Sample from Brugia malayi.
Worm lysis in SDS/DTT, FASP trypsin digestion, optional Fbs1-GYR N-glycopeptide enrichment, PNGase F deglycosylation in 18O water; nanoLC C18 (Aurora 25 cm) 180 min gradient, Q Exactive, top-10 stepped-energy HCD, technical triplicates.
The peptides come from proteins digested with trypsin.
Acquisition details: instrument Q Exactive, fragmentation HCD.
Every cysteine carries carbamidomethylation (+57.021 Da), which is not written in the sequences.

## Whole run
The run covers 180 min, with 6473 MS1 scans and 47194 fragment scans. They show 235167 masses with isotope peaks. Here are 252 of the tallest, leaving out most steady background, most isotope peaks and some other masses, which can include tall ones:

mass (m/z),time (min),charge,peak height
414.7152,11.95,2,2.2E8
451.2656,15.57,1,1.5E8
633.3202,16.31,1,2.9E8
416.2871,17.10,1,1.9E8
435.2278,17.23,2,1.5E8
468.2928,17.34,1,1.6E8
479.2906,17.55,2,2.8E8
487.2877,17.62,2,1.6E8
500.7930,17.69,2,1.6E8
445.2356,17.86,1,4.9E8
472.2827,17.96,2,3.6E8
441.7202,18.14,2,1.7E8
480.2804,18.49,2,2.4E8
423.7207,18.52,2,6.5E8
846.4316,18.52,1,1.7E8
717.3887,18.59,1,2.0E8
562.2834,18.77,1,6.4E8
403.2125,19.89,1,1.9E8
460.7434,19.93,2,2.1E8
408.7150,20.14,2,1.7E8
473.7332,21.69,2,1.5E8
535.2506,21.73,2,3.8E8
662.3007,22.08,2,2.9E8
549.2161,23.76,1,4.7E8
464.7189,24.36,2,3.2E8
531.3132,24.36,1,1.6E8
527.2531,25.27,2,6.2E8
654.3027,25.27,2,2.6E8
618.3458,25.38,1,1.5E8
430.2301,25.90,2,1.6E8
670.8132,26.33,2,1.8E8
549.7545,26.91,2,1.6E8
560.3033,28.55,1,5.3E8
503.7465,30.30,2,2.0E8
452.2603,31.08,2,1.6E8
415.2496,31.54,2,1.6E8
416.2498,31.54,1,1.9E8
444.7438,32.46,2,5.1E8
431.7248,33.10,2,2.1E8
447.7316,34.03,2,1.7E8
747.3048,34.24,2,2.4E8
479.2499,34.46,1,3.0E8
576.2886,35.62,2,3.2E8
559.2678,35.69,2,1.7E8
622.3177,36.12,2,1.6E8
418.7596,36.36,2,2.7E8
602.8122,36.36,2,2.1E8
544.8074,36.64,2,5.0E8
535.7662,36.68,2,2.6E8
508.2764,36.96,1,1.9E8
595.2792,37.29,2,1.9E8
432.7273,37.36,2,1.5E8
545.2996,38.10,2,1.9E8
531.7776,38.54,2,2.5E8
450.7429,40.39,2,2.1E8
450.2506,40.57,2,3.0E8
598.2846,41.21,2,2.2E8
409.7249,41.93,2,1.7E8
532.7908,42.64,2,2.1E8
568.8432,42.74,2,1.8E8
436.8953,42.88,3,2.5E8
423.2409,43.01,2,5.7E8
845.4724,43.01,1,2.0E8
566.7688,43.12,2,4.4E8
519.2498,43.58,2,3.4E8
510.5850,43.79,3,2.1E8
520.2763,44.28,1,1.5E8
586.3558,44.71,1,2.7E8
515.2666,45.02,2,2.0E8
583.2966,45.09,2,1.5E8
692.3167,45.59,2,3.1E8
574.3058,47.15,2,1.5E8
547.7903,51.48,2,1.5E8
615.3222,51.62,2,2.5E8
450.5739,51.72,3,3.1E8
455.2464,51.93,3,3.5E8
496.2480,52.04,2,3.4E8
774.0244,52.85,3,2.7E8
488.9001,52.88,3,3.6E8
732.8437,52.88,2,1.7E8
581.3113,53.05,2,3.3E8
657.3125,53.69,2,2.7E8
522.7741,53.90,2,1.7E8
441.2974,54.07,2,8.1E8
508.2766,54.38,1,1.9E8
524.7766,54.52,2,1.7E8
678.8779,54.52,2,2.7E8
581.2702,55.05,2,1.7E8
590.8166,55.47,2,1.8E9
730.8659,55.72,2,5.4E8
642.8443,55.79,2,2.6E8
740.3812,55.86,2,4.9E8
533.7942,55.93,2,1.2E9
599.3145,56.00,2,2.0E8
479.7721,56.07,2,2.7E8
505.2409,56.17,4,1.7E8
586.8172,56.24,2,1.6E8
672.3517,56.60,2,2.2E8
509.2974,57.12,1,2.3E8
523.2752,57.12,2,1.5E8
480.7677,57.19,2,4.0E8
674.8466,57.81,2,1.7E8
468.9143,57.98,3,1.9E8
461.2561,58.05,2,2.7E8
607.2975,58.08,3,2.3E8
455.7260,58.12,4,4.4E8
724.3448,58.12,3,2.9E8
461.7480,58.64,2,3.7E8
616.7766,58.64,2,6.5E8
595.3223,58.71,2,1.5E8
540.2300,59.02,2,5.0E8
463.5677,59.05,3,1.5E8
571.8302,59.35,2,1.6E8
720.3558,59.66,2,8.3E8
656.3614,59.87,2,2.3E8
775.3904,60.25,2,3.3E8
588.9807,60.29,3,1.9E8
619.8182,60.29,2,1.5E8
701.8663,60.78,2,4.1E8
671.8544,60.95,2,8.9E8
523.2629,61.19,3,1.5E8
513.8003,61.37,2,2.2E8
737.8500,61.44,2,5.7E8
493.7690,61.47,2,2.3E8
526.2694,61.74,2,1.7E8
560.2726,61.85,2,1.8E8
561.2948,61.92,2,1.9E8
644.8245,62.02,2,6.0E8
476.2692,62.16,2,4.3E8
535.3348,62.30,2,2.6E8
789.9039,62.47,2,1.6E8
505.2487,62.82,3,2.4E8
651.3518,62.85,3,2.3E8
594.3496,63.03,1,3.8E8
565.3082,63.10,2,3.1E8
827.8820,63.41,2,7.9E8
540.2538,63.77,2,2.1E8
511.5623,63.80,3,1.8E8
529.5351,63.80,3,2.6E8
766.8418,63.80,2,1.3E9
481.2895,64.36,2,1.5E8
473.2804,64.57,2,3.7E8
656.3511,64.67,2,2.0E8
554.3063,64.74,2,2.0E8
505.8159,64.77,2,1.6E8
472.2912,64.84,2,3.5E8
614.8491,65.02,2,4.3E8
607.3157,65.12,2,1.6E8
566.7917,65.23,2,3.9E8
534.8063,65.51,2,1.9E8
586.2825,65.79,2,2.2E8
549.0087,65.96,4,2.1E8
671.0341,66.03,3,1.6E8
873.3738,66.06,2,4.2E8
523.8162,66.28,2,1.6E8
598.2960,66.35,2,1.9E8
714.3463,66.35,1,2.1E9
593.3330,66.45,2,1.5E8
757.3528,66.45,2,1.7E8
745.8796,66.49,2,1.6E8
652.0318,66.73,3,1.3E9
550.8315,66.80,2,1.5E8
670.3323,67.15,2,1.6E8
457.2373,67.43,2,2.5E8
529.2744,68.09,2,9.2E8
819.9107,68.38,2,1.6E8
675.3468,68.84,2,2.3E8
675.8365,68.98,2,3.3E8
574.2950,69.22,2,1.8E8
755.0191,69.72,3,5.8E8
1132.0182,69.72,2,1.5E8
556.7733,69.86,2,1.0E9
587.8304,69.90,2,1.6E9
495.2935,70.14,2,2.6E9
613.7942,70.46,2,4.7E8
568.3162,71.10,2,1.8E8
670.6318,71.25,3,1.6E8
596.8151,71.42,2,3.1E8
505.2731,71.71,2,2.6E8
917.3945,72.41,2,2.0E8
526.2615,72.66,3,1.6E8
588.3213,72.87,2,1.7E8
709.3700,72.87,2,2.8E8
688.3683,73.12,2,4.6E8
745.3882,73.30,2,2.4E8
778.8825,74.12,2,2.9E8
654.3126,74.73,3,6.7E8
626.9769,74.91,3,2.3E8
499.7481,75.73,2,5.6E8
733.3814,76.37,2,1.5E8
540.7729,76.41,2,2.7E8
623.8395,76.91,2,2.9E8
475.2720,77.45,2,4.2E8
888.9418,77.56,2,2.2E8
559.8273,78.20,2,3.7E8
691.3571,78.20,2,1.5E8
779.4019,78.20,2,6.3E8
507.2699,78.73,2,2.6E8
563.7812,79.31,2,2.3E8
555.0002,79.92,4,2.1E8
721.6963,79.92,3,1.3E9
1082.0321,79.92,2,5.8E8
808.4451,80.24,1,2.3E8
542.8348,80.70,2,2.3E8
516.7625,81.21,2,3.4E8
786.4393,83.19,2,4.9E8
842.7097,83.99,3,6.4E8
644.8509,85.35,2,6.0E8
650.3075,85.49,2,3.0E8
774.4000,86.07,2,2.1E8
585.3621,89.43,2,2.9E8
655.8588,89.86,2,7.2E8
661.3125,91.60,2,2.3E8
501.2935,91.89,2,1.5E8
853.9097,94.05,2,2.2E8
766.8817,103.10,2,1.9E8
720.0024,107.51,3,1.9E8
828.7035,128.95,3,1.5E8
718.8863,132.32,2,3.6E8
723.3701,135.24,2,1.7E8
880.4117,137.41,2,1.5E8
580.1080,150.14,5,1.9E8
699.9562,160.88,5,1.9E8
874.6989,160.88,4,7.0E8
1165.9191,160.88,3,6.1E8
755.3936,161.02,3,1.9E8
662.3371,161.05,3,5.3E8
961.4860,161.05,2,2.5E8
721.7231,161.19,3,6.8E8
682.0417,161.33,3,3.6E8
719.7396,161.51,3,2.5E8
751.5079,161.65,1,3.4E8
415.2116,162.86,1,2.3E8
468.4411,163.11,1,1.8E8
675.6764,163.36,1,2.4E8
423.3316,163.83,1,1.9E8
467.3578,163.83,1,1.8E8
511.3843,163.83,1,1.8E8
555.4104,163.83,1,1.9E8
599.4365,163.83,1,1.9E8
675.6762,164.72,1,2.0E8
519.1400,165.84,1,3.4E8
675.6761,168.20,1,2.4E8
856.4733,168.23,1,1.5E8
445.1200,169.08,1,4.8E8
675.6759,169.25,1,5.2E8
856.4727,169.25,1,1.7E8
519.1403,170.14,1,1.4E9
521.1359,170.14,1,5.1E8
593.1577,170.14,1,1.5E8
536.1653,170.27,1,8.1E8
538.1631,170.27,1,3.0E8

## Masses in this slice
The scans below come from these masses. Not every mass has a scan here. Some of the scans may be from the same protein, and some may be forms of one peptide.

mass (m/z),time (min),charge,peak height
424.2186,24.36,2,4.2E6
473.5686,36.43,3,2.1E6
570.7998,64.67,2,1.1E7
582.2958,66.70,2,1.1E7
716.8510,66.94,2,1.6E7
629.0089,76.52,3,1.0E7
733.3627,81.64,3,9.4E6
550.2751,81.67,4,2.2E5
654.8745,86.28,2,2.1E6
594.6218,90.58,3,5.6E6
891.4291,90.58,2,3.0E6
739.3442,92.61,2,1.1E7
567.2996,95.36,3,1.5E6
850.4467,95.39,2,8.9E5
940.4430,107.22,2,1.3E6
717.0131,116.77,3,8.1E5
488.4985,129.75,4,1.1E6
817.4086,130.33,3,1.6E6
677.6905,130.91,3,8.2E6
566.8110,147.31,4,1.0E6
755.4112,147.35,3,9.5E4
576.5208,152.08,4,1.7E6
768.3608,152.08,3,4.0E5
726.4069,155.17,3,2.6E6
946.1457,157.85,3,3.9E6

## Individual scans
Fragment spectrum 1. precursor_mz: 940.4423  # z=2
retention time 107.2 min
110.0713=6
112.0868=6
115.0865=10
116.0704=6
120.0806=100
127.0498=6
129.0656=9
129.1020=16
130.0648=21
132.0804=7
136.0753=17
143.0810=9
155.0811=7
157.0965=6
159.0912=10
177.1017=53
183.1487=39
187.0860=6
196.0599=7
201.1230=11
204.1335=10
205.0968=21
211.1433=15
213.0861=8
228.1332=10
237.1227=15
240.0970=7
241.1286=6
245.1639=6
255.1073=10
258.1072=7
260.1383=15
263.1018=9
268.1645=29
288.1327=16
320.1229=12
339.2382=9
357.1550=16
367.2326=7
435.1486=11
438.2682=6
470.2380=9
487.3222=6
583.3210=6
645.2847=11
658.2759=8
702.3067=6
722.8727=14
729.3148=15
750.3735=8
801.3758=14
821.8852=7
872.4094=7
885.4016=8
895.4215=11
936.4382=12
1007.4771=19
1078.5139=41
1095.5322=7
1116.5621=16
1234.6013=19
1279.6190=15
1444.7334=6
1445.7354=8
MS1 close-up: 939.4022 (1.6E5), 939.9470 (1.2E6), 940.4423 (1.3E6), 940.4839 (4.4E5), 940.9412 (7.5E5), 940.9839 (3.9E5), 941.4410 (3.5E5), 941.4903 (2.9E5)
Matched peaks: 112.09 is R-NH3 immonium | 115.09 is int AA-CO | 120.08 is F immonium | 129.10 is int GV-CO | 143.08 is int AA | 157.10 is int GV | 177.10 is a_2 | 183.15 is int PL-CO | 187.09 is b_2-H2O | 205.10 is b_2 | 211.14 is int PL | 213.09 is int DP | 228.13 is int GVA | 237.12 is y_2 | 258.11 is int AAD | 263.10 is int FD | 268.16 is int PLG | 320.12 is b_3 | 367.23 is int PLGV | 435.15 is b_4 | 438.27 is int PLGVA | 645.28 is b_6 | 702.31 is b_7 | 722.87 is y_14 2+ | 750.37 is y_6 | 801.38 is b_8 | 821.89 is b_16 2+ | 872.41 is b_9 | 895.42 is b_17 2+ | 936.44 is y_8 | 1007.48 is y_9 | 1078.51 is y_10 | 1234.60 is y_12 | 1444.73 is y_14 | 1445.74 is y_14 isotope
Match: GFDDPLGVAAADREDIFA at M+1
Confidence: 0.90

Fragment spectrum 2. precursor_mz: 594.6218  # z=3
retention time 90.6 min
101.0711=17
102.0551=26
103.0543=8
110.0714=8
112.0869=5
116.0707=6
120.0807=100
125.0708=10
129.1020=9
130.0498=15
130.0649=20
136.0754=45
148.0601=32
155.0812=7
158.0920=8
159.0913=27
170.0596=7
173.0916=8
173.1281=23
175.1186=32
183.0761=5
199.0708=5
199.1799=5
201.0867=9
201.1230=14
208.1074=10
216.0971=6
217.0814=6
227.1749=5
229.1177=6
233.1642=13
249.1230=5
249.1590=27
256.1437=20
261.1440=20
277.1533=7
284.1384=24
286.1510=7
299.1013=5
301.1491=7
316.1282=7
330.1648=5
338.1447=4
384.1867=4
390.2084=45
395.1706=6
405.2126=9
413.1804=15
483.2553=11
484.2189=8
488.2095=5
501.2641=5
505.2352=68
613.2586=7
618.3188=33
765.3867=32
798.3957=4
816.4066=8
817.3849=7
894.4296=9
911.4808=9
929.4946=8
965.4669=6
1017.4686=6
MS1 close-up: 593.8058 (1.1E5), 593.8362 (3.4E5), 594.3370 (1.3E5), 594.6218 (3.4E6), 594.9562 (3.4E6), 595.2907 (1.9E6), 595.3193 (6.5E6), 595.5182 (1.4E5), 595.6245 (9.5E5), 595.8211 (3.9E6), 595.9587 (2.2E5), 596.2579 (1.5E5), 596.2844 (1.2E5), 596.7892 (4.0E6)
Matched peaks: 101.07 is Q immonium | 102.06 is E immonium | 112.09 is R-NH3 immonium | 120.08 is F immonium | 136.08 is Y immonium | 158.09 is y_1-NH3 | 159.09 is W immonium | 173.09 is int EA-CO | 175.12 is y_1 | 183.08 is int EA-H2O | 201.09 is int EA | 201.12 is int ID-CO | 216.10 is int SQ | 229.12 is int ID | 249.16 is a_2 | 256.14 is int PW-CO | 277.15 is b_2 | 284.14 is int PW | 286.15 is y_2-NH3 | 301.15 is y_5-NH3 2+ | 316.13 is int WE | 390.21 is y_3 | 395.17 is int PWE-H2O | 405.21 is b_3 | 413.18 is int PWE | 484.22 is int PWEA | 488.21 is y_4-NH3 | 505.24 is y_4 | 613.26 is int PWEAE | 618.32 is y_5 | 765.39 is y_6 | 817.38 is b_6 | 894.43 is y_7 | 965.47 is y_8 | 1017.47 is b_8
Match: YIQPWEAEFIDSQR
Confidence: 0.99

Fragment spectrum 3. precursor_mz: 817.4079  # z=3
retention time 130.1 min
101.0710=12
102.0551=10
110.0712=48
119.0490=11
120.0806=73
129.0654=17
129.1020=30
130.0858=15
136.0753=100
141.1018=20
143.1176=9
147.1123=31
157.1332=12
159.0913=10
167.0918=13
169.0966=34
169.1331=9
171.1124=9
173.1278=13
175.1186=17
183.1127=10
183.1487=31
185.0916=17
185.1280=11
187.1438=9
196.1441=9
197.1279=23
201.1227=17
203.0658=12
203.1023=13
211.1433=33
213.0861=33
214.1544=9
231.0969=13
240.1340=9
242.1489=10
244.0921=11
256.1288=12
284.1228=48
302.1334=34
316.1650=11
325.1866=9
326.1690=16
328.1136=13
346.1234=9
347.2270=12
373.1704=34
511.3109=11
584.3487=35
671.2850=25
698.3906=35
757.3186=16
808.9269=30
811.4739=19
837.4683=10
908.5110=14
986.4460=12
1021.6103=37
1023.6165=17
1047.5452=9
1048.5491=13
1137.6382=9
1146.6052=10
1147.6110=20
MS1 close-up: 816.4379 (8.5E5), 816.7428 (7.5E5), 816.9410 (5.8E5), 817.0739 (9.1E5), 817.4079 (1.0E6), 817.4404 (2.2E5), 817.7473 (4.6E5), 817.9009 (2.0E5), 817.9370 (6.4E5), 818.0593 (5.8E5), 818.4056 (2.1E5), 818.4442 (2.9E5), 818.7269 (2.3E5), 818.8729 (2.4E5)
Matched peaks: 101.07 is Q immonium | 102.06 is E immonium | 120.08 is F immonium | 136.08 is Y immonium | 175.12 is y_1 | 203.10 is a_2 | 213.09 is b_2-H2O | 231.10 is b_2 | 316.17 is int PAF | 325.19 is int INP | 326.17 is int PDL | 328.11 is b_3-H2O | 346.12 is b_3 | 511.31 is y_9 2+ | 584.35 is y_5 | 671.29 is b_6 | 698.39 is y_6 | 757.32 is int PAFYYD | 811.47 is y_7 | 986.45 is b_9 | 1021.61 is y_9
Match: TEDPDLPAFYYDPLINPIAQR at M+2
Confidence: 0.90

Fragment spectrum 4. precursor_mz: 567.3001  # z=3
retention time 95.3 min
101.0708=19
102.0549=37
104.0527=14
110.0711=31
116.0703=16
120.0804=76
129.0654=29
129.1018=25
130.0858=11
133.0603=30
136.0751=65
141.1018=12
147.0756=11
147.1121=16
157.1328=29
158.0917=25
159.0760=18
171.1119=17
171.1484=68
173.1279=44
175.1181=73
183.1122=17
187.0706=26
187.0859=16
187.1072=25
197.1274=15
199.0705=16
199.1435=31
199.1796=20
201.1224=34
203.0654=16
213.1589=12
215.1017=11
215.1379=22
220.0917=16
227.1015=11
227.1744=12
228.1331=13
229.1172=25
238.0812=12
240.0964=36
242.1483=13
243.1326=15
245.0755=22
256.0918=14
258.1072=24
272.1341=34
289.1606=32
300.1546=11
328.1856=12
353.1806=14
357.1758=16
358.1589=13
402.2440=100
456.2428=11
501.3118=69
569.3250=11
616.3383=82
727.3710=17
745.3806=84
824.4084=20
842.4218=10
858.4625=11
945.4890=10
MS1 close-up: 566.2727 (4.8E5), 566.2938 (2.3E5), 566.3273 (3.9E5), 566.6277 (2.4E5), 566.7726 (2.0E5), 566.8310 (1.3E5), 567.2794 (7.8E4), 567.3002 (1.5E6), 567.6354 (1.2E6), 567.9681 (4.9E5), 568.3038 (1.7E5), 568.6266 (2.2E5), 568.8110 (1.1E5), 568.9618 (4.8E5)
Matched peaks: 101.07 is Q immonium | 102.05 is E immonium | 158.09 is y_1-NH3 | 159.08 is int GE-CO | 171.11 is int LG | 171.15 is a_2 | 173.13 is int SL-CO | 175.12 is y_1 | 183.11 is int SL-H2O | 187.07 is int GE | 187.11 is int DV-CO | 199.14 is b_2 | 201.12 is int SL | 213.16 is int VL | 215.10 is int DV | 215.14 is int LE-CO | 228.13 is int LN | 229.12 is int VE | 240.10 is int EQ-H2O | 242.15 is int QL | 243.13 is int LE | 245.08 is int ED | 258.11 is int EQ | 272.13 is y_2-NH3 | 289.16 is y_2 | 300.15 is int LGE | 328.19 is b_3 | 357.18 is int VEQ | 358.16 is int LED | 402.24 is y_3 | 456.24 is b_4 | 501.31 is y_4 | 569.33 is b_5 | 616.34 is y_5 | 727.37 is y_6-H2O | 745.38 is y_6 | 824.41 is b_8-H2O | 842.42 is b_8 | 858.46 is y_7 | 945.49 is y_8
Match: VVEQLGESLEDVLNR
Confidence: 0.99

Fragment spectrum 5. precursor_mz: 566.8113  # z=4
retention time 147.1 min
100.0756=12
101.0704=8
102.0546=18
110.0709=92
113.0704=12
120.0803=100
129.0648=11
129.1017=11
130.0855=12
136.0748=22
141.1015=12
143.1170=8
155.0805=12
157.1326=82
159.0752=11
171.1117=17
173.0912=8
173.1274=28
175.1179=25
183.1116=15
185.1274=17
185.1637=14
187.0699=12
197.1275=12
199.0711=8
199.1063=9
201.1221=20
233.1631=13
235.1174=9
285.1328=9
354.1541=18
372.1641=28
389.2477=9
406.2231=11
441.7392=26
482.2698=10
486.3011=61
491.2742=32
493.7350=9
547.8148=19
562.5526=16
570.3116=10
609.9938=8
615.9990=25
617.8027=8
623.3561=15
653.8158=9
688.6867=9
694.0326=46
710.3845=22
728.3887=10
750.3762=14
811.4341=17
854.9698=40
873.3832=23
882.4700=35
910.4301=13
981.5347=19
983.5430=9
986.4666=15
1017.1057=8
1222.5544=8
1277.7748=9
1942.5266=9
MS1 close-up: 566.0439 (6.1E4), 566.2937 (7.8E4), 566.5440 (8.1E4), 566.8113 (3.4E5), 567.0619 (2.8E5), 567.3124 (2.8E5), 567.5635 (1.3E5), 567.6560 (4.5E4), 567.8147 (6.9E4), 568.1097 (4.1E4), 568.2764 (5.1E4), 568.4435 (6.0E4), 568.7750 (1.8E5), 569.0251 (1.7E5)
Matched peaks: 101.07 is int AG-CO | 102.05 is E immonium | 110.07 is H immonium | 120.08 is F immonium | 129.06 is int AG | 143.12 is int VA-CO | 155.08 is int AT-H2O | 157.13 is a_2 | 159.08 is int GE-CO | 171.11 is int VA | 173.09 is int AT | 173.13 is int LS-CO | 175.12 is y_1 | 183.11 is int LS-H2O | 185.13 is b_2 | 187.07 is int GE | 199.11 is int PT | 201.12 is int LS | 235.12 is int HP | 285.13 is int FH | 354.15 is int SFH-H2O | 372.16 is int SFH | 389.25 is y_3 | 406.22 is y_7 2+ | 441.74 is y_8 2+ | 482.27 is y_9-H2O 2+ | 486.30 is y_4 | 491.27 is y_9 2+ | 547.81 is y_10 2+ | 562.55 is precursor-NH3 4+ | 570.31 is y_16 3+ | 616.00 is y_17 3+ | 623.36 is y_5 | 694.03 is y_19 3+ | 710.38 is y_6 | 811.43 is y_7 | 854.97 is y_16 2+ | 882.47 is y_8 | 910.43 is b_9 | 981.53 is y_9
Match: ALSFHPAGEFLLVATSHPTLR
Confidence: 0.99

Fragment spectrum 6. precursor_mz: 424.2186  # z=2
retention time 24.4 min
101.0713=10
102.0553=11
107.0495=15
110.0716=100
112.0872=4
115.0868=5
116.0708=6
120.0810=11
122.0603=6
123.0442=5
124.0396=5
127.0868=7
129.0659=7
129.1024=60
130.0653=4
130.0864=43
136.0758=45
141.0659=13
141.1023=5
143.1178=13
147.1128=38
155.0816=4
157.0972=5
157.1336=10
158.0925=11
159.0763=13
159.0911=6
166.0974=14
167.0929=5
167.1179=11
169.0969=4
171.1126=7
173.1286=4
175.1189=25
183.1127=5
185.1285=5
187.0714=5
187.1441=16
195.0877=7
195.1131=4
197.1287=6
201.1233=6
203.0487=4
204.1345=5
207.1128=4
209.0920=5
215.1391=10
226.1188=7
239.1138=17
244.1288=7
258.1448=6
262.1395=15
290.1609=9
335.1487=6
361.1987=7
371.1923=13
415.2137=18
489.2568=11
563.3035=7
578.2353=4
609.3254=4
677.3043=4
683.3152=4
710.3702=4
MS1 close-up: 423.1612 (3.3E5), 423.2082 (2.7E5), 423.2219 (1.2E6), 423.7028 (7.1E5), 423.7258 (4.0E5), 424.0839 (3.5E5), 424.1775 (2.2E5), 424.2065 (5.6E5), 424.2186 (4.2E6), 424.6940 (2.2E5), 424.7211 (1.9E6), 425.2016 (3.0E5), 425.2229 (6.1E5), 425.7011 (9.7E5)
Matched peaks: 110.07 is H immonium | 129.10 is y_1-H2O | 130.09 is y_1-NH3 | 136.08 is Y immonium | 147.11 is y_1 | 239.11 is b_2 | 244.13 is y_2-H2O | 262.14 is y_2 | 415.21 is precursor-H2O 2+ | 609.33 is y_5 | 683.32 is b_6-H2O | 710.37 is y_6
Match: HTLAYDK
Confidence: 0.55
Could also be: something else (confidence 0.45)

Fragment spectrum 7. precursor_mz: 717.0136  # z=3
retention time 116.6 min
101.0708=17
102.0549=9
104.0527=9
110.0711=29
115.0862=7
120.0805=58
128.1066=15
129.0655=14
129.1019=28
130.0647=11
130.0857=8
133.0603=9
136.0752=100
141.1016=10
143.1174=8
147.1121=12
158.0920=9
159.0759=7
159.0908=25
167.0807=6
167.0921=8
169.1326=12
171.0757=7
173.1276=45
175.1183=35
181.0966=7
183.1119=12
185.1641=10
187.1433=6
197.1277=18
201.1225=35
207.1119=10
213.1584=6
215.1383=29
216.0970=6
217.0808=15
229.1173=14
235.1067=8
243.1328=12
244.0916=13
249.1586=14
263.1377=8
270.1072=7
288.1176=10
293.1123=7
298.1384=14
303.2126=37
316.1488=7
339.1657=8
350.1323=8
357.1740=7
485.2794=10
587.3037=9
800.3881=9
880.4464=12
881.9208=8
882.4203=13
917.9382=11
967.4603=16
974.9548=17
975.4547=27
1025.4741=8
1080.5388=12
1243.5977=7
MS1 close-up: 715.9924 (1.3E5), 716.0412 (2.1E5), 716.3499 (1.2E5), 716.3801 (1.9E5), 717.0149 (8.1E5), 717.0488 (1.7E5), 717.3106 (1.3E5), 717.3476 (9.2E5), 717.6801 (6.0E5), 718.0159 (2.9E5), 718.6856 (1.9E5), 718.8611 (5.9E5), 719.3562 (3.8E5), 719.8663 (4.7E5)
Matched peaks: 101.07 is Q immonium | 102.05 is E immonium | 136.08 is Y immonium | 158.09 is y_1-NH3 | 159.09 is W immonium | 173.13 is a_2 | 175.12 is y_1 | 183.11 is b_2-H2O | 201.12 is b_2 | 207.11 is int AY-CO | 216.10 is int DQ-CO | 217.08 is int TD | 229.12 is int LD | 235.11 is int AY | 244.09 is int DQ | 270.11 is int TDA-H2O | 288.12 is int TDA | 293.11 is int YE | 298.14 is b_3-H2O | 303.21 is y_2 | 316.15 is b_3 | 350.13 is int DAY | 357.17 is int LDQ | 800.39 is y_12 2+ | 881.92 is y_13 2+ | 882.42 is y_13 2+ isotope | 967.46 is y_7 | 974.95 is y_15 2+ | 975.45 is y_15 2+ isotope | 1025.47 is y_16 2+ | 1080.54 is y_8 | 1243.60 is y_9
Match: VTDAYLDQYLWYEADKR
Confidence: 0.99

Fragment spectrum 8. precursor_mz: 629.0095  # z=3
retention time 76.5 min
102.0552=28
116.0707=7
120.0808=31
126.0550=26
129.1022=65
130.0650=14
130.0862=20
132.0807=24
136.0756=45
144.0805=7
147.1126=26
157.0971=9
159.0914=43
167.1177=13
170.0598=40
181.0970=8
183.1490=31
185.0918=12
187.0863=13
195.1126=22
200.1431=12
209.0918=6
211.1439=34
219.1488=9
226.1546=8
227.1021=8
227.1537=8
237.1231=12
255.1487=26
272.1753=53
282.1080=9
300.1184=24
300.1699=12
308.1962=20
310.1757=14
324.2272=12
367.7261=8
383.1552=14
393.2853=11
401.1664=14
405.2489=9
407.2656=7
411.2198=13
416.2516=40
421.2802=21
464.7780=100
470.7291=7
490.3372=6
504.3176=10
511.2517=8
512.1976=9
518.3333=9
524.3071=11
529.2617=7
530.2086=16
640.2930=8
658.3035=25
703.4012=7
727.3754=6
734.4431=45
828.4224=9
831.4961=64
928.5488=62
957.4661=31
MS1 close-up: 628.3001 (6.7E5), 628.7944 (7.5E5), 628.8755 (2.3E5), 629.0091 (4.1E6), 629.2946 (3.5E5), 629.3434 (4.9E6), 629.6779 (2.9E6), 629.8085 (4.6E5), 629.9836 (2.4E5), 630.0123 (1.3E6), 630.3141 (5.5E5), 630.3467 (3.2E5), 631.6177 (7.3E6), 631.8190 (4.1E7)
Matched peaks: 102.06 is E immonium | 129.10 is y_1-H2O | 130.09 is y_1-NH3 | 136.08 is Y immonium | 147.11 is y_1 | 157.10 is int PS-CO | 159.09 is W immonium | 167.12 is int PP-CO | 183.15 is int PL-CO | 185.09 is int PS | 195.11 is int PP | 209.09 is int EP-H2O | 211.14 is int PL | 226.15 is int KP | 227.10 is int EP | 272.18 is a_2 | 282.11 is int PSD-H2O | 300.12 is int PSD | 300.17 is b_2 | 308.20 is int PPL | 310.18 is y_2 | 324.23 is int PLL | 367.73 is y_6 2+ | 401.17 is int PSDT | 405.25 is int PPPL | 411.22 is y_3 | 416.25 is y_7 2+ | 421.28 is int PPLL | 464.78 is y_8 2+ | 518.33 is int PPPLL | 524.31 is y_4 | 530.21 is int PSDTE | 727.38 is b_6 | 734.44 is y_6 | 828.42 is b_7 | 831.50 is y_7 | 928.55 is y_8 | 957.47 is b_8
Match: WIKPSDTEPPPLLTYK
Confidence: 0.99

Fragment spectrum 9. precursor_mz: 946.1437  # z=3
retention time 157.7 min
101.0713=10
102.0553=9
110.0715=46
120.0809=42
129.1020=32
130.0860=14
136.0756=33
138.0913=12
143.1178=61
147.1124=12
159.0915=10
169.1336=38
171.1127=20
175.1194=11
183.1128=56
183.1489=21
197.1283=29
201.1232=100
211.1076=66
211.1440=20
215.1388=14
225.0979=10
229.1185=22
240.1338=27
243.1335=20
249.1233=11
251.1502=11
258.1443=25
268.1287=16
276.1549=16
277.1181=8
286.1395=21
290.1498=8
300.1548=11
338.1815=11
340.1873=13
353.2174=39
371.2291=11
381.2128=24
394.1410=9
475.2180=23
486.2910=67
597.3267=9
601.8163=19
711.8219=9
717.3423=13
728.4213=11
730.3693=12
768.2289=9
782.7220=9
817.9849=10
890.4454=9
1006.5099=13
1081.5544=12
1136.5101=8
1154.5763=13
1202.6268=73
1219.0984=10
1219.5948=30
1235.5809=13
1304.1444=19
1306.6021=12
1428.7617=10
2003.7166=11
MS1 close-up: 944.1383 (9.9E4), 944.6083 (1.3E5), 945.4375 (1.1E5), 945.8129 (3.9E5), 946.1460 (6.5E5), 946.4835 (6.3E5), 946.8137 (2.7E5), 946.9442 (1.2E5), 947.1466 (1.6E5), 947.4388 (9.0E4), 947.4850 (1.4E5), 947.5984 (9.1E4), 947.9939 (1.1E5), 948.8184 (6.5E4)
Matched peaks: 102.06 is a_1 | 110.07 is H immonium | 120.08 is F immonium | 129.10 is y_1-H2O | 130.09 is y_1-NH3 | 136.08 is Y immonium | 143.12 is int GI-CO | 147.11 is y_1 | 169.13 is int VP-CO | 171.11 is int GI | 183.15 is int PL-CO | 197.13 is int VP | 201.12 is a_2 | 211.11 is b_2-H2O | 211.14 is int PL | 215.14 is int IE-CO | 225.10 is int SH | 229.12 is b_2 | 243.13 is int IE | 249.12 is int EF-CO | 251.15 is int HL | 258.14 is a_3 | 268.13 is b_3-H2O | 276.15 is y_2 | 277.12 is int EF | 286.14 is b_3 | 300.15 is int GIE | 338.18 is int SHL | 340.19 is int IEP | 371.23 is y_3-H2O | 381.21 is b_4-H2O | 394.14 is int FMD | 475.22 is int PVYD | 486.29 is y_4 | 597.33 is y_5-H2O | 601.82 is y_10 2+ | 717.34 is int PVYDIE | 728.42 is y_6 | 1006.51 is y_8 | 1154.58 is y_19 2+ | 1202.63 is y_10 | 1219.10 is y_20 2+ | 1219.59 is y_20 2+ isotope | 1304.14 is y_22 2+
Match: EVGIEFMDLYSHLVPVYDIEPLEK at M+1
Confidence: 0.90

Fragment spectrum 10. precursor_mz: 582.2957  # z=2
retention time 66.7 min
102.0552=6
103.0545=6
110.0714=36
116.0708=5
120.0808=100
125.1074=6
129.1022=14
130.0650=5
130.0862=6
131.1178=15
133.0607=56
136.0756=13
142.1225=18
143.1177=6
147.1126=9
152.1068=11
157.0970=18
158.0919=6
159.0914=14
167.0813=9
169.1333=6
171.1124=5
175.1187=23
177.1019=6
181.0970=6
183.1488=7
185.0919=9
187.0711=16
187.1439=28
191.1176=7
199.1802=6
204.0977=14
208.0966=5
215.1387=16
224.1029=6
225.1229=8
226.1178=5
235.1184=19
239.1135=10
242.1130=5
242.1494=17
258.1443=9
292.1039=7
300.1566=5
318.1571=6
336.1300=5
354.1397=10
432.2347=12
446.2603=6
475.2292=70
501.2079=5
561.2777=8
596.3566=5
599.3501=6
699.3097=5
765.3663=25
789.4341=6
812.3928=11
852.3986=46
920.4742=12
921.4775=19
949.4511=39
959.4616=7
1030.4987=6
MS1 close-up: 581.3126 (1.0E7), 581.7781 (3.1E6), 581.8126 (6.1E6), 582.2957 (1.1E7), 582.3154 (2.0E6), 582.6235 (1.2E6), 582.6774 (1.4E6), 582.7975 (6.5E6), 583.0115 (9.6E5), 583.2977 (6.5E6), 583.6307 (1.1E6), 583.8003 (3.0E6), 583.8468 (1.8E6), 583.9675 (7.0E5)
Matched peaks: 102.06 is E immonium | 120.08 is F immonium | 157.10 is int PS-CO | 158.09 is y_1-NH3 | 159.09 is W immonium | 167.08 is int PS-H2O | 175.12 is y_1 | 185.09 is int PS | 187.14 is a_2 | 215.14 is b_2 | 224.10 is int PSG-H2O | 242.11 is int PSG | 432.23 is y_3 | 475.23 is y_8 2+ | 561.28 is y_4 | 765.37 is y_6 | 852.40 is y_7 | 949.45 is y_8
Match: LTPSGFEWAR
Confidence: 0.99

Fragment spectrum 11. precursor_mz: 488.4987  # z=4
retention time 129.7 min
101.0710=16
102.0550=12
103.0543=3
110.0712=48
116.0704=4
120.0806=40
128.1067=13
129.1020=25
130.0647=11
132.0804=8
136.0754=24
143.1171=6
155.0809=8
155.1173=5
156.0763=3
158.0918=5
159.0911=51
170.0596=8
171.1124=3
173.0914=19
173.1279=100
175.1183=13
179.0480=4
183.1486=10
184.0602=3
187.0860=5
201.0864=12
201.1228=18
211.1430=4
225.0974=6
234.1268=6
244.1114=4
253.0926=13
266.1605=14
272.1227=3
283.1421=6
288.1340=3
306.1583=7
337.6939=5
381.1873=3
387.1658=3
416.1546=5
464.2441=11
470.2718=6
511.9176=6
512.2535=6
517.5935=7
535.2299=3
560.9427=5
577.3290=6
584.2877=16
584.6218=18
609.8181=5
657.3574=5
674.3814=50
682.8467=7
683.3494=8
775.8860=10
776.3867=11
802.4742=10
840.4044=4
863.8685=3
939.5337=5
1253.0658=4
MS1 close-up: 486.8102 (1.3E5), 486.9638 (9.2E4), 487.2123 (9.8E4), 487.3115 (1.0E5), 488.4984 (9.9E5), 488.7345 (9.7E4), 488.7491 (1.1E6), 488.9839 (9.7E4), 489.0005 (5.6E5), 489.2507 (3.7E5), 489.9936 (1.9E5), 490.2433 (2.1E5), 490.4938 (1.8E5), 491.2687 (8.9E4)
Matched peaks: 102.06 is E immonium | 110.07 is H immonium | 120.08 is F immonium | 136.08 is Y immonium | 143.12 is int VA-CO | 158.09 is y_1-NH3 | 159.09 is W immonium | 171.11 is int VA | 173.09 is int AE-CO | 173.13 is a_2 | 175.12 is y_1 | 183.15 is int PL-CO | 201.09 is int AE | 201.12 is b_2 | 211.14 is int PL | 225.10 is int DH-CO | 253.09 is int DH | 266.16 is int HK | 337.69 is y_6 2+ | 381.19 is int DHK | 387.17 is int AEW | 416.15 is int YDH | 464.24 is y_4 | 470.27 is y_8 2+ | 517.59 is y_12 3+ | 577.33 is y_5 | 584.29 is y_14 3+ | 584.62 is y_14 3+ isotope | 657.36 is y_6-NH3 | 674.38 is y_6 | 682.85 is y_11 2+ | 683.35 is y_11 2+ isotope | 775.89 is y_12 2+ | 776.39 is y_12 2+ isotope | 802.47 is y_7 | 840.40 is y_13 2+ | 939.53 is y_8
Match: TVAEWFYDHKPLSTTR
Confidence: 0.99

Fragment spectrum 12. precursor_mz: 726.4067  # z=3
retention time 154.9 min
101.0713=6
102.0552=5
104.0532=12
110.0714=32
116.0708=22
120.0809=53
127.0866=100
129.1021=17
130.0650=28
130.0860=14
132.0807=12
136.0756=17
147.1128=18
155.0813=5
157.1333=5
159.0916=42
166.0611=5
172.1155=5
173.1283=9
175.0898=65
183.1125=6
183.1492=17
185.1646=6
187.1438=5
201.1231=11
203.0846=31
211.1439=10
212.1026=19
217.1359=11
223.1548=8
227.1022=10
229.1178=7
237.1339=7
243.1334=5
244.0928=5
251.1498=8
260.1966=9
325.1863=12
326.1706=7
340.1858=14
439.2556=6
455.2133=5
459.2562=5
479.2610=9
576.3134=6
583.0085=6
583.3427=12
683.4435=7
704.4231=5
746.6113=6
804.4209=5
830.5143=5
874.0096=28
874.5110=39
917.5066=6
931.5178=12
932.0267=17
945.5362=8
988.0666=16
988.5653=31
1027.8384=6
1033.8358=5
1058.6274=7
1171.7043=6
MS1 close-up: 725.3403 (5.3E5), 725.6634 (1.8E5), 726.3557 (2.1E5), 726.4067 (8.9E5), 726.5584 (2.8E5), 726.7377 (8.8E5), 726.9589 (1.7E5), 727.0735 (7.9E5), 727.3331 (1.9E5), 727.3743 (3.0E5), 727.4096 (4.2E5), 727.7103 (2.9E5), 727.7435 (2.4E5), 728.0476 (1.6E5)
Matched peaks: 102.06 is E immonium | 104.05 is M immonium | 110.07 is H immonium | 120.08 is F immonium | 129.10 is y_1-H2O | 130.09 is y_1-NH3 | 147.11 is y_1 | 175.09 is a_2 | 203.08 is b_2 | 260.20 is y_2 | 325.19 is int PNI | 326.17 is int LDP | 340.19 is int PLE | 439.26 is int LDPL | 455.21 is int DPLE | 479.26 is int LEVH | 576.31 is int PLEVH | 683.44 is y_6 | 704.42 is y_12 2+ | 830.51 is y_7 | 874.01 is y_15 2+ | 874.51 is y_15 2+ isotope | 931.52 is y_16 2+ | 932.03 is y_16 2+ isotope | 945.54 is y_8 | 988.07 is y_17 2+ | 988.57 is y_17 2+ isotope | 1058.63 is y_9 | 1171.70 is y_10
Match: AMLDPLEVHLLDFPNIVIK
Confidence: 0.99

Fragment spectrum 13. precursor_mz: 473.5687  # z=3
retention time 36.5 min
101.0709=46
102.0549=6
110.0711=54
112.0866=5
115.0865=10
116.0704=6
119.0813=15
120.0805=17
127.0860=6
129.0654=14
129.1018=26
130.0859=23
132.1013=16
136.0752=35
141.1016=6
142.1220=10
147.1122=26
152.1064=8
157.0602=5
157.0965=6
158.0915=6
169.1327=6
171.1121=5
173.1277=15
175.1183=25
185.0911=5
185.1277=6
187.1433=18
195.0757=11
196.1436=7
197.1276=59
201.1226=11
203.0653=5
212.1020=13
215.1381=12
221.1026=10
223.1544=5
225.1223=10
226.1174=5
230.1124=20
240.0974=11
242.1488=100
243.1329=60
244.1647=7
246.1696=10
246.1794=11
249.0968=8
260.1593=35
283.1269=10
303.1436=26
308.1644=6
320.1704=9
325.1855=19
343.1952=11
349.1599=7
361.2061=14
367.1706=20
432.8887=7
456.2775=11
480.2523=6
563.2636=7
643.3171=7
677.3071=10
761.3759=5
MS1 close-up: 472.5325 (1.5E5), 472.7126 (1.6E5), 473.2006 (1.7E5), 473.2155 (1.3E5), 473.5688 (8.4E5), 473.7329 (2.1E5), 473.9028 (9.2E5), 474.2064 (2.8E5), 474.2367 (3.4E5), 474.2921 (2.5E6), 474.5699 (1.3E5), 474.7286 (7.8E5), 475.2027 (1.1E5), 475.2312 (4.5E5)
Matched peaks: 101.07 is Q immonium | 110.07 is H immonium | 129.10 is y_1-H2O | 130.09 is y_1-NH3 | 136.08 is Y immonium | 147.11 is y_1 | 212.10 is b_2-H2O | 230.11 is b_2 | 246.18 is y_2 | 343.20 is y_3-H2O | 349.16 is b_3-H2O | 361.21 is y_3 | 367.17 is b_3 | 480.25 is b_4 | 563.26 is y_5 | 643.32 is b_5 | 677.31 is y_6
Match: TQHIYVNSDDVK
Confidence: 0.99

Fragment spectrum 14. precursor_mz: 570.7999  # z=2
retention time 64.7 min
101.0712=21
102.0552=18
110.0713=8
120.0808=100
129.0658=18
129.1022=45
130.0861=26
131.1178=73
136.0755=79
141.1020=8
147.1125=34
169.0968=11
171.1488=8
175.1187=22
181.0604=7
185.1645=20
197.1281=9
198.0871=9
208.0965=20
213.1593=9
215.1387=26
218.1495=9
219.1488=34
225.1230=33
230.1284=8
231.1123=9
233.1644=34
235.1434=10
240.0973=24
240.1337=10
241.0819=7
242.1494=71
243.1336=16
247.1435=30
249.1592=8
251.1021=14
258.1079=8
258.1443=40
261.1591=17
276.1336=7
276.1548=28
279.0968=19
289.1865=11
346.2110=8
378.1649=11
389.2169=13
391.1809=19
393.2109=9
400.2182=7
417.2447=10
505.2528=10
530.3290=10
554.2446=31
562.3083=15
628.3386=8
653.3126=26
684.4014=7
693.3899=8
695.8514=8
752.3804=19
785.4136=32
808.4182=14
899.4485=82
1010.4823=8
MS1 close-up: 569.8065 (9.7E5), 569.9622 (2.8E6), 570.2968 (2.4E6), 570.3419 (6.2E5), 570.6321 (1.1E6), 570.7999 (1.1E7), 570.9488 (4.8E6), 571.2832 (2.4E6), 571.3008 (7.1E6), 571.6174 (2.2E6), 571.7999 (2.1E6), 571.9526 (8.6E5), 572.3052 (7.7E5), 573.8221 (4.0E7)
Matched peaks: 101.07 is Q immonium | 102.06 is E immonium | 120.08 is F immonium | 129.10 is y_1-H2O | 130.09 is y_1-NH3 | 136.08 is Y immonium | 147.11 is y_1 | 219.15 is int FV-CO | 225.12 is b_2-NH3 | 242.15 is b_2 | 247.14 is int FV | 251.10 is int YD-CO | 258.14 is y_2-H2O | 276.13 is int QF | 276.15 is y_2 | 279.10 is int YD | 346.21 is int FVV | 378.16 is int VYD | 389.22 is b_3 | 391.18 is y_3 | 505.25 is y_8-H2O 2+ | 554.24 is y_4 | 653.31 is y_5 | 752.38 is y_6 | 899.45 is y_7 | 1010.48 is y_8-NH3
Match: LQFVVYDEK
Confidence: 0.99

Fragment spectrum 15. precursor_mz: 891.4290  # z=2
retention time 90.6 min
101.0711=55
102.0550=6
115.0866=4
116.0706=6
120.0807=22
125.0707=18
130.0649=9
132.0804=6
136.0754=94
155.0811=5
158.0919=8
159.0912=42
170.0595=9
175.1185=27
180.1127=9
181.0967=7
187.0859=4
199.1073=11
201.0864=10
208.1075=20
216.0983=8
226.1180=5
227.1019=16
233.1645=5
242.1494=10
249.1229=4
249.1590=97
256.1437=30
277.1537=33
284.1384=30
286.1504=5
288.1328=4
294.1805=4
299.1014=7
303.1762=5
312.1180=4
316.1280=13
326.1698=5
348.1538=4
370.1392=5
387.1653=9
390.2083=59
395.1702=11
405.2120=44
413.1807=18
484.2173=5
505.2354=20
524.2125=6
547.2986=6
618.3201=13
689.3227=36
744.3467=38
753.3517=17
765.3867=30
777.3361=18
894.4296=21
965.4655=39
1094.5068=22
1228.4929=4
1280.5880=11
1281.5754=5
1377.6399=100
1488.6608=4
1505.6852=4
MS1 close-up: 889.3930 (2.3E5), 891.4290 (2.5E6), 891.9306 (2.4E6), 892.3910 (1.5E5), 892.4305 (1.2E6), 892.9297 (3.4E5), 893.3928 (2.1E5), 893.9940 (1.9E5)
The same neutral mass as scan 2, at another charge and at about the same time. Shared peaks include that scan's b_3, y_1, y_3, y_4, y_5, y_6, y_7 and y_8.
Matched peaks: 101.07 is Q immonium | 102.06 is E immonium | 120.08 is F immonium | 136.08 is Y immonium | 158.09 is y_1-NH3 | 159.09 is W immonium | 175.12 is y_1 | 201.09 is int EA | 216.10 is int SQ | 226.12 is int QP | 242.15 is int IQ | 249.16 is a_2 | 256.14 is int PW-CO | 277.15 is b_2 | 284.14 is int PW | 286.15 is y_2-NH3 | 288.13 is int WE-CO | 303.18 is y_2 | 316.13 is int WE | 348.15 is int AEF | 387.17 is int WEA | 390.21 is y_3 | 395.17 is int PWE-H2O | 405.21 is b_3 | 413.18 is int PWE | 484.22 is int PWEA | 505.24 is y_4 | 618.32 is y_5 | 689.32 is y_11 2+ | 744.35 is y_12-H2O 2+ | 753.35 is y_12 2+ | 765.39 is y_6 | 894.43 is y_7 | 965.47 is y_8 | 1094.51 is y_9 | 1280.59 is y_10 | 1377.64 is y_11 | 1488.66 is y_12-NH3 | 1505.69 is y_12
Match: YIQPWEAEFIDSQR
Confidence: 0.99

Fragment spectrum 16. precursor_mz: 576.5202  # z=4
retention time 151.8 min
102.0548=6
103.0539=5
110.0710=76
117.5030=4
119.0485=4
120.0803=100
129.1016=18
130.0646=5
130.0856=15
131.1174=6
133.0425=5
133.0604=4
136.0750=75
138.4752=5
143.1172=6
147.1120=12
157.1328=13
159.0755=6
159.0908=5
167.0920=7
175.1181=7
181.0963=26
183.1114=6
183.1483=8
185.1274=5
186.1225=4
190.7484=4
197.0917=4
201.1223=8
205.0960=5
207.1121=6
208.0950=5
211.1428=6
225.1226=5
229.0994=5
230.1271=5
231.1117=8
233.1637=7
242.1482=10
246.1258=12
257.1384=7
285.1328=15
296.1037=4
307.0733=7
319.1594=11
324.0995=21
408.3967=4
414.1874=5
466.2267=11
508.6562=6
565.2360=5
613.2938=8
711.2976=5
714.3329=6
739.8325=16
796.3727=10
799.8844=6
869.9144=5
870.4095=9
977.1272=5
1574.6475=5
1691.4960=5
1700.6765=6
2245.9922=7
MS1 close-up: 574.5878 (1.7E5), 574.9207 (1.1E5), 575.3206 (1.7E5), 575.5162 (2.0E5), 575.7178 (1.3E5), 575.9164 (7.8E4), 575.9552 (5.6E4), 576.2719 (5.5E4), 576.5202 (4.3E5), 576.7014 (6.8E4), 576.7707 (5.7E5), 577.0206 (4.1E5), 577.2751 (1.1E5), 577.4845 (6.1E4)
Matched peaks: 110.07 is H immonium | 120.08 is F immonium | 129.10 is y_1-H2O | 130.09 is y_1-NH3 | 133.04 is C(cam) immonium | 136.08 is Y immonium | 147.11 is y_1 | 205.10 is int FG | 242.15 is int LQ | 257.14 is int FH-CO | 285.13 is int FH | 296.10 is a_2 | 319.16 is y_3 | 324.10 is b_2 | 466.23 is y_4 | 565.24 is b_4 | 613.29 is y_5 | 739.83 is y_12 2+ | 796.37 is y_13 2+ | 869.91 is y_14 2+ | 870.41 is y_14 2+ isotope
Match: YCLQFLDDFHTIHFFGDK
Confidence: 0.90

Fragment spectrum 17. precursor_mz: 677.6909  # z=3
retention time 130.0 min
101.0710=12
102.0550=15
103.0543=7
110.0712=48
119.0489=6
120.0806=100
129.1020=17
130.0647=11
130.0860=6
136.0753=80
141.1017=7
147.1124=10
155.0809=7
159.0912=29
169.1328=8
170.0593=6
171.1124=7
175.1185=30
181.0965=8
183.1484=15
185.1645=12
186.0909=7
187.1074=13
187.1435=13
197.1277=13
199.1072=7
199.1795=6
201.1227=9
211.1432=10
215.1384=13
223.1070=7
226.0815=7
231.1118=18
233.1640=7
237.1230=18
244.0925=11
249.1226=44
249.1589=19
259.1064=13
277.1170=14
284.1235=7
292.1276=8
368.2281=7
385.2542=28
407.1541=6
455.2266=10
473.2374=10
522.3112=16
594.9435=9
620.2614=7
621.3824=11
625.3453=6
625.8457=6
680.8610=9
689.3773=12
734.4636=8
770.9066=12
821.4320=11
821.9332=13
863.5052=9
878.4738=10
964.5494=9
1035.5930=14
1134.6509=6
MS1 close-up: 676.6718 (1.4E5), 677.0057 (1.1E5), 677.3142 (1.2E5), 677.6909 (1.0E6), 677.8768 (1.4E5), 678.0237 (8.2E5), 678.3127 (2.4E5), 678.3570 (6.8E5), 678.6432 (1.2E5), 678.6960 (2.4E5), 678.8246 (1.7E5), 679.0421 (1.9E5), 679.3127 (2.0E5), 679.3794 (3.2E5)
Matched peaks: 101.07 is Q immonium | 102.06 is a_1 | 110.07 is H immonium | 120.08 is F immonium | 136.08 is Y immonium | 171.11 is int VA | 175.12 is y_1 | 183.15 is int PI-CO | 187.14 is int LT-CO | 197.13 is int LT-H2O | 211.14 is int PI | 215.14 is int LT | 244.09 is int QD | 249.12 is a_2 | 259.11 is b_2-H2O | 277.12 is b_2 | 292.13 is int YQ | 368.23 is y_3-NH3 | 385.25 is y_3 | 407.15 is int YQD | 473.24 is b_4-H2O | 522.31 is y_4 | 621.38 is y_5 | 625.35 is y_11 2+ | 625.85 is y_11 2+ isotope | 680.86 is y_12-NH3 2+ | 689.38 is y_12 2+ | 734.46 is y_6 | 770.91 is y_13 2+ | 821.43 is y_14 2+ | 821.93 is y_14 2+ isotope | 863.51 is y_7 | 964.55 is y_8 | 1035.59 is y_9 | 1134.65 is y_10
Match: EFLTYQDVATEIVHPIR
Confidence: 0.99

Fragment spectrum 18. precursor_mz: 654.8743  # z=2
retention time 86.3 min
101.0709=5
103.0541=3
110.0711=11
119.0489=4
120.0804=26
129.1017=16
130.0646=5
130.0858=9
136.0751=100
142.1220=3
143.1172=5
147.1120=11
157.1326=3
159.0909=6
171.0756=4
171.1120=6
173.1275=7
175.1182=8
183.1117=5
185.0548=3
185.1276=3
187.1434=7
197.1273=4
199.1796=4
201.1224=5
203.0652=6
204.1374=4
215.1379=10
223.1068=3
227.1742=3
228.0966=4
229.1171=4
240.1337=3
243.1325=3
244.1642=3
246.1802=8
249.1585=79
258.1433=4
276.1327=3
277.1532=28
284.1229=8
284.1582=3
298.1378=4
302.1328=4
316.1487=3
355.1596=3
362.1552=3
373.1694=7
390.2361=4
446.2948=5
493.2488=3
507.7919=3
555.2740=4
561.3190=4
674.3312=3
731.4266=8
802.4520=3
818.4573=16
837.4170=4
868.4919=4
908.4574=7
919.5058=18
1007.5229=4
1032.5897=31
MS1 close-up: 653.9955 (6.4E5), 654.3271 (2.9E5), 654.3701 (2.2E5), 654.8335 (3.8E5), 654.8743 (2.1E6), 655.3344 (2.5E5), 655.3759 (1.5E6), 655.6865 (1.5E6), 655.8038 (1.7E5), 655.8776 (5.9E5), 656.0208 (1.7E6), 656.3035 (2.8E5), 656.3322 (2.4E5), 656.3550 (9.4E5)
Matched peaks: 129.10 is y_1-H2O | 130.09 is y_1-NH3 | 136.08 is Y immonium | 143.12 is int GL-CO | 147.11 is y_1 | 171.11 is int GL | 173.13 is int SI-CO | 183.11 is int SI-H2O | 185.05 is int DS-H2O | 187.14 is int LT-CO | 197.13 is int LT-H2O | 199.18 is int IL-CO | 201.12 is int SI | 203.07 is int DS | 215.14 is int LT | 227.17 is int IL | 229.12 is int LD | 240.13 is int SGL-H2O | 246.18 is y_2 | 249.16 is a_2 | 258.14 is int SGL | 277.15 is b_2 | 298.14 is int LDS-H2O | 316.15 is int LDS | 373.17 is int SGLD | 390.24 is b_3 | 446.29 is y_4 | 507.79 is y_10-H2O 2+ | 561.32 is y_5 | 731.43 is y_7 | 818.46 is y_8 | 919.51 is y_9 | 1032.59 is y_10
Match: YILTSGLDSIVK
Confidence: 0.99

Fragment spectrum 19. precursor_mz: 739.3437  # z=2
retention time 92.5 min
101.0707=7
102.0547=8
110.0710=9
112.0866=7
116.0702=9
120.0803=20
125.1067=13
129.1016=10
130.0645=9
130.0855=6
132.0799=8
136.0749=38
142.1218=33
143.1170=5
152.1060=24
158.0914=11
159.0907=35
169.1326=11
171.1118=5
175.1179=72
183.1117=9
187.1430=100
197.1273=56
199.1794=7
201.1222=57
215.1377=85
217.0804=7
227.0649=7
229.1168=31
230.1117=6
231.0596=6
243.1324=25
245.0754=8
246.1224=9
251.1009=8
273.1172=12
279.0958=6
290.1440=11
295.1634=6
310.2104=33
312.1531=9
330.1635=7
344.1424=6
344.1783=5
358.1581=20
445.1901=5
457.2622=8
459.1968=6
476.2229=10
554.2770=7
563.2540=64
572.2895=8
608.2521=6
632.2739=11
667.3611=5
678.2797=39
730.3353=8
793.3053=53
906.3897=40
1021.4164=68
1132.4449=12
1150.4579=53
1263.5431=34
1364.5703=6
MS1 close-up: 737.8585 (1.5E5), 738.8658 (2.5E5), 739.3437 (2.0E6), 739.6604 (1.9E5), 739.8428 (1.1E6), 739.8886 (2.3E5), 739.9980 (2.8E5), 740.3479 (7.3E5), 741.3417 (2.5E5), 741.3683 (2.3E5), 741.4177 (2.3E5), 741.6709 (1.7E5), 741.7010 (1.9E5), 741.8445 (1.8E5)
Matched peaks: 102.05 is E immonium | 112.09 is R-NH3 immonium | 158.09 is y_1-NH3 | 159.09 is W immonium | 175.12 is y_1 | 187.14 is a_2 | 197.13 is b_2-H2O | 201.12 is int DL-CO | 215.14 is b_2 | 217.08 is int ED-CO | 227.06 is int ED-H2O | 229.12 is int DL | 231.06 is int DD | 243.13 is int LE | 245.08 is int ED | 273.12 is y_2-NH3 | 290.14 is y_2 | 310.21 is b_3-H2O | 344.14 is int DLD | 344.18 is int TLE | 358.16 is int LED | 445.19 is y_7-NH3 2+ | 457.26 is b_4 | 459.20 is y_3-NH3 | 476.22 is y_3 | 554.28 is b_5-H2O | 563.25 is y_4 | 572.29 is b_5 | 632.27 is y_10 2+ | 667.36 is b_6-H2O | 678.28 is y_5 | 730.34 is precursor-H2O 2+ | 793.31 is y_6 | 906.39 is y_7 | 1021.42 is y_8 | 1132.44 is y_9-H2O | 1150.46 is y_9 | 1263.54 is y_10
Match: LTLEDLDDSWDR
Confidence: 0.99

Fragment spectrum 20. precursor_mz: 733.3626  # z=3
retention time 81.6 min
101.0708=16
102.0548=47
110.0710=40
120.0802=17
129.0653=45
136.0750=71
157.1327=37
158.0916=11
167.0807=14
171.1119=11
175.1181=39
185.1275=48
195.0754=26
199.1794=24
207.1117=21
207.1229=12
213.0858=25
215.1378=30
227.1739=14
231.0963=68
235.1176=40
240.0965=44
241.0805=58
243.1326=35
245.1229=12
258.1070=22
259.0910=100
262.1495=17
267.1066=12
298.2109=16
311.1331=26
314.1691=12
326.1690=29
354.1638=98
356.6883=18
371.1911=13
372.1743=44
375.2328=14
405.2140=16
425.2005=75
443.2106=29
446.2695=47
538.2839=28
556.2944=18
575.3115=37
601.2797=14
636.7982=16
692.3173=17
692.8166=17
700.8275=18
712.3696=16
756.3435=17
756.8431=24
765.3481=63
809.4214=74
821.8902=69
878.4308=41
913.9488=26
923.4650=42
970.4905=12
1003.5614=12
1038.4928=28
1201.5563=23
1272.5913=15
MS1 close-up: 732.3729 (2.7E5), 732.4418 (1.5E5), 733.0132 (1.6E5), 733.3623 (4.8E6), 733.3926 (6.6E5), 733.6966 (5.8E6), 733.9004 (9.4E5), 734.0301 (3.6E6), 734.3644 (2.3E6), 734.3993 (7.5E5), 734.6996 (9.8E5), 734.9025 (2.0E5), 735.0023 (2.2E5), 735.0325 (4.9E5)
Matched peaks: 101.07 is Q immonium | 102.05 is a_1 | 110.07 is H immonium | 136.08 is Y immonium | 157.13 is int LA-CO | 158.09 is y_1-NH3 | 175.12 is y_1 | 185.13 is int LA | 199.18 is int LI-CO | 207.12 is int PH-CO | 215.14 is int EL-CO | 227.17 is int LI | 231.10 is a_2 | 235.12 is int PH | 240.10 is int EQ-H2O | 241.08 is b_2-H2O | 243.13 is int EL | 245.12 is y_2-NH3 | 258.11 is int EQ | 259.09 is b_2 | 262.15 is y_2 | 267.11 is int HE | 298.21 is int LAL | 314.17 is int ELA | 354.16 is b_3-H2O | 356.69 is y_6 2+ | 371.19 is int IEQ | 372.17 is b_3 | 375.23 is y_3 | 405.21 is y_7 2+ | 425.20 is b_4-H2O | 443.21 is b_4 | 446.27 is y_4 | 538.28 is b_5-H2O | 556.29 is b_5 | 575.31 is y_5 | 601.28 is y_10 2+ | 636.80 is y_11 2+ | 692.32 is y_12-NH3 2+ | 692.82 is y_12-NH3 2+ isotope | 700.83 is y_12 2+ | 712.37 is y_6 | 756.34 is y_13-H2O 2+ | 756.84 is y_13-H2O 2+ isotope | 765.35 is y_13 2+ | 809.42 is y_7 | 821.89 is y_14 2+ | 878.43 is y_15 2+ | 913.95 is y_16 2+ | 923.47 is y_8 | 970.49 is y_17 2+ | 1038.49 is y_9 | 1201.56 is y_10 | 1272.59 is y_11
Match: EELALIEQAYDNPHEALSR
Confidence: 0.99

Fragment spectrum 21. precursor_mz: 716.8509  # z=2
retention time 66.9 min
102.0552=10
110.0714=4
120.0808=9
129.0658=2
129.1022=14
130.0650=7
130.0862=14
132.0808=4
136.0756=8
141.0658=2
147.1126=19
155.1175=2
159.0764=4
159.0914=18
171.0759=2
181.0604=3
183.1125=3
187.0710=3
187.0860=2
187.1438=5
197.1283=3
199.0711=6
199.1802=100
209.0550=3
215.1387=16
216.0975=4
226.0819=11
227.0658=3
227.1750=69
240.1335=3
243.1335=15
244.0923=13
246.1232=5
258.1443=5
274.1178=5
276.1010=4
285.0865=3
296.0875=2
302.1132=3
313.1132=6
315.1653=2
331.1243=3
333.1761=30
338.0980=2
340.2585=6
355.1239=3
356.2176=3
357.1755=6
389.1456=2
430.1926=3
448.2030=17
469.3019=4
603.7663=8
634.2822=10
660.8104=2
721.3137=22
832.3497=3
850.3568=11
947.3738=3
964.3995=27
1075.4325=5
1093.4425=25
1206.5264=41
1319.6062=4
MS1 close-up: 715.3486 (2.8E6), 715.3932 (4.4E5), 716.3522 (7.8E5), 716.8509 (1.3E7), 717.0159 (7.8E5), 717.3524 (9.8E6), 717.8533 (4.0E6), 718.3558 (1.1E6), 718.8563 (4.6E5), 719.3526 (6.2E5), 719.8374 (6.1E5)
Matched peaks: 102.06 is E immonium | 129.10 is y_1-H2O | 130.09 is y_1-NH3 | 147.11 is y_1 | 159.08 is int GE-CO | 159.09 is W immonium | 187.07 is int GE | 199.18 is a_2 | 215.14 is int LE-CO | 216.10 is int EN-CO | 226.08 is int EN-H2O | 227.18 is b_2 | 243.13 is int LE | 244.09 is int EN | 246.12 is int SW-CO | 258.14 is y_2-H2O | 274.12 is int SW | 302.11 is int WD | 313.11 is int NES-H2O | 315.17 is y_3-H2O | 331.12 is int NES | 333.18 is y_3 | 340.26 is b_3 | 356.22 is int LLE | 357.18 is int LEN | 389.15 is int SWD | 430.19 is y_4-H2O | 448.20 is y_4 | 469.30 is b_4 | 603.77 is y_10 2+ | 634.28 is y_5 | 721.31 is y_6 | 832.35 is y_7-H2O | 850.36 is y_7 | 947.37 is y_8-NH3 | 964.40 is y_8 | 1075.43 is y_9-H2O | 1093.44 is y_9 | 1206.53 is y_10 | 1319.61 is y_11
Match: ILLENESWDGEK
Confidence: 0.99

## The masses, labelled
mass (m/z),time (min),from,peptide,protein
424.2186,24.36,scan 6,HTLAYDK (uncertain),"Pre-mRNA splicing factor PRP8, putative (A0A5S6PAX0), if the peptide is right"
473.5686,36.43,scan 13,TQHIYVNSDDVK,"Pre-mRNA splicing factor PRP8, putative (A0A5S6PAX0)"
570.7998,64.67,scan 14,LQFVVYDEK,Phosphomannomutase (A0A0H5SJM2)
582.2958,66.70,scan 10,LTPSGFEWAR,"Pre-mRNA splicing factor PRP8, putative (A0A5S6PAX0)"
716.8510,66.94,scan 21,ILLENESWDGEK,"Pre-mRNA splicing factor PRP8, putative (A0A5S6PAX0)"
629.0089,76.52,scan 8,WIKPSDTEPPPLLTYK,"Pre-mRNA splicing factor PRP8, putative (A0A5S6PAX0)"
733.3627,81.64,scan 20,EELALIEQAYDNPHEALSR,"Pre-mRNA splicing factor PRP8, putative (A0A5S6PAX0)"
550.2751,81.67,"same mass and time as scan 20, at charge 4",EELALIEQAYDNPHEALSR,"Pre-mRNA splicing factor PRP8, putative (A0A5S6PAX0)"
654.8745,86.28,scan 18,YILTSGLDSIVK,Bma-cpf-1
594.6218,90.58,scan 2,YIQPWEAEFIDSQR,"Pre-mRNA splicing factor PRP8, putative (A0A5S6PAX0)"
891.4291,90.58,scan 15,YIQPWEAEFIDSQR,"Pre-mRNA splicing factor PRP8, putative (A0A5S6PAX0)"
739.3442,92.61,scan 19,LTLEDLDDSWDR,"Pre-mRNA splicing factor PRP8, putative (A0A5S6PAX0)"
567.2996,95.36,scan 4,VVEQLGESLEDVLNR,Phosphomannomutase (A0A0H5SJM2)
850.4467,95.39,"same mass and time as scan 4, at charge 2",VVEQLGESLEDVLNR,Phosphomannomutase (A0A0H5SJM2)
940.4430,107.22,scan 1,GFDDPLGVAAADREDIFA at M+1,"Pre-mRNA splicing factor PRP8, putative (A0A5S6PAX0)"
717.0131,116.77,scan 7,VTDAYLDQYLWYEADKR,"Pre-mRNA splicing factor PRP8, putative (A0A5S6PAX0)"
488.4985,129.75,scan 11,TVAEWFYDHKPLSTTR,"Pre-mRNA splicing factor PRP8, putative (A0A5S6PAX0)"
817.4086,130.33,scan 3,TEDPDLPAFYYDPLINPIAQR at M+2,"Pre-mRNA splicing factor PRP8, putative (A0A5S6PAX0)"
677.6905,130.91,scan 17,EFLTYQDVATEIVHPIR,"Pre-mRNA splicing factor PRP8, putative (A0A5S6PAX0)"
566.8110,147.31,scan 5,ALSFHPAGEFLLVATSHPTLR,Bma-cpf-1
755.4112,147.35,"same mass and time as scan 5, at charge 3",ALSFHPAGEFLLVATSHPTLR,Bma-cpf-1
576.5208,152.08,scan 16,YCLQFLDDFHTIHFFGDK,Phosphomannomutase (A0A0H5SJM2)
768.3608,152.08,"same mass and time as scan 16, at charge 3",YCLQFLDDFHTIHFFGDK,Phosphomannomutase (A0A0H5SJM2)
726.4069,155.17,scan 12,AMLDPLEVHLLDFPNIVIK,"Pre-mRNA splicing factor PRP8, putative (A0A5S6PAX0)"
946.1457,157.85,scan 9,EVGIEFMDLYSHLVPVYDIEPLEK at M+1,"Pre-mRNA splicing factor PRP8, putative (A0A5S6PAX0)"

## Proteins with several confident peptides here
- Scans 1, 2, 3, 7, 8, 9, 10, 11, 12, 13, 15, 17, 19, 20 and 21: 14 peptides of Pre-mRNA splicing factor PRP8, putative (A0A5S6PAX0). These scans cover residues 216-231, 357-377, 877-895, 908-948, 954-969, 1085-1101, 1387-1400, 1419-1430, 1883-1901, 2103-2114, 2215-2226, 2246-2255 and 2336-2353 of its 2353 residues. Scan 6 may belong here too.
- Scans 4, 14 and 16: 3 peptides of Phosphomannomutase (Bm1_38705, A0A0H5SJM2). These scans cover residues 53-67, 146-154 and 195-212 of its 250 residues.
- Scans 5 and 18: 2 peptides of Cleavage stimulation factor 50 kDa subunit (Bma-cpf-1, A0A0K0JBA9). These scans cover residues 217-237 and 315-326 of its 424 residues.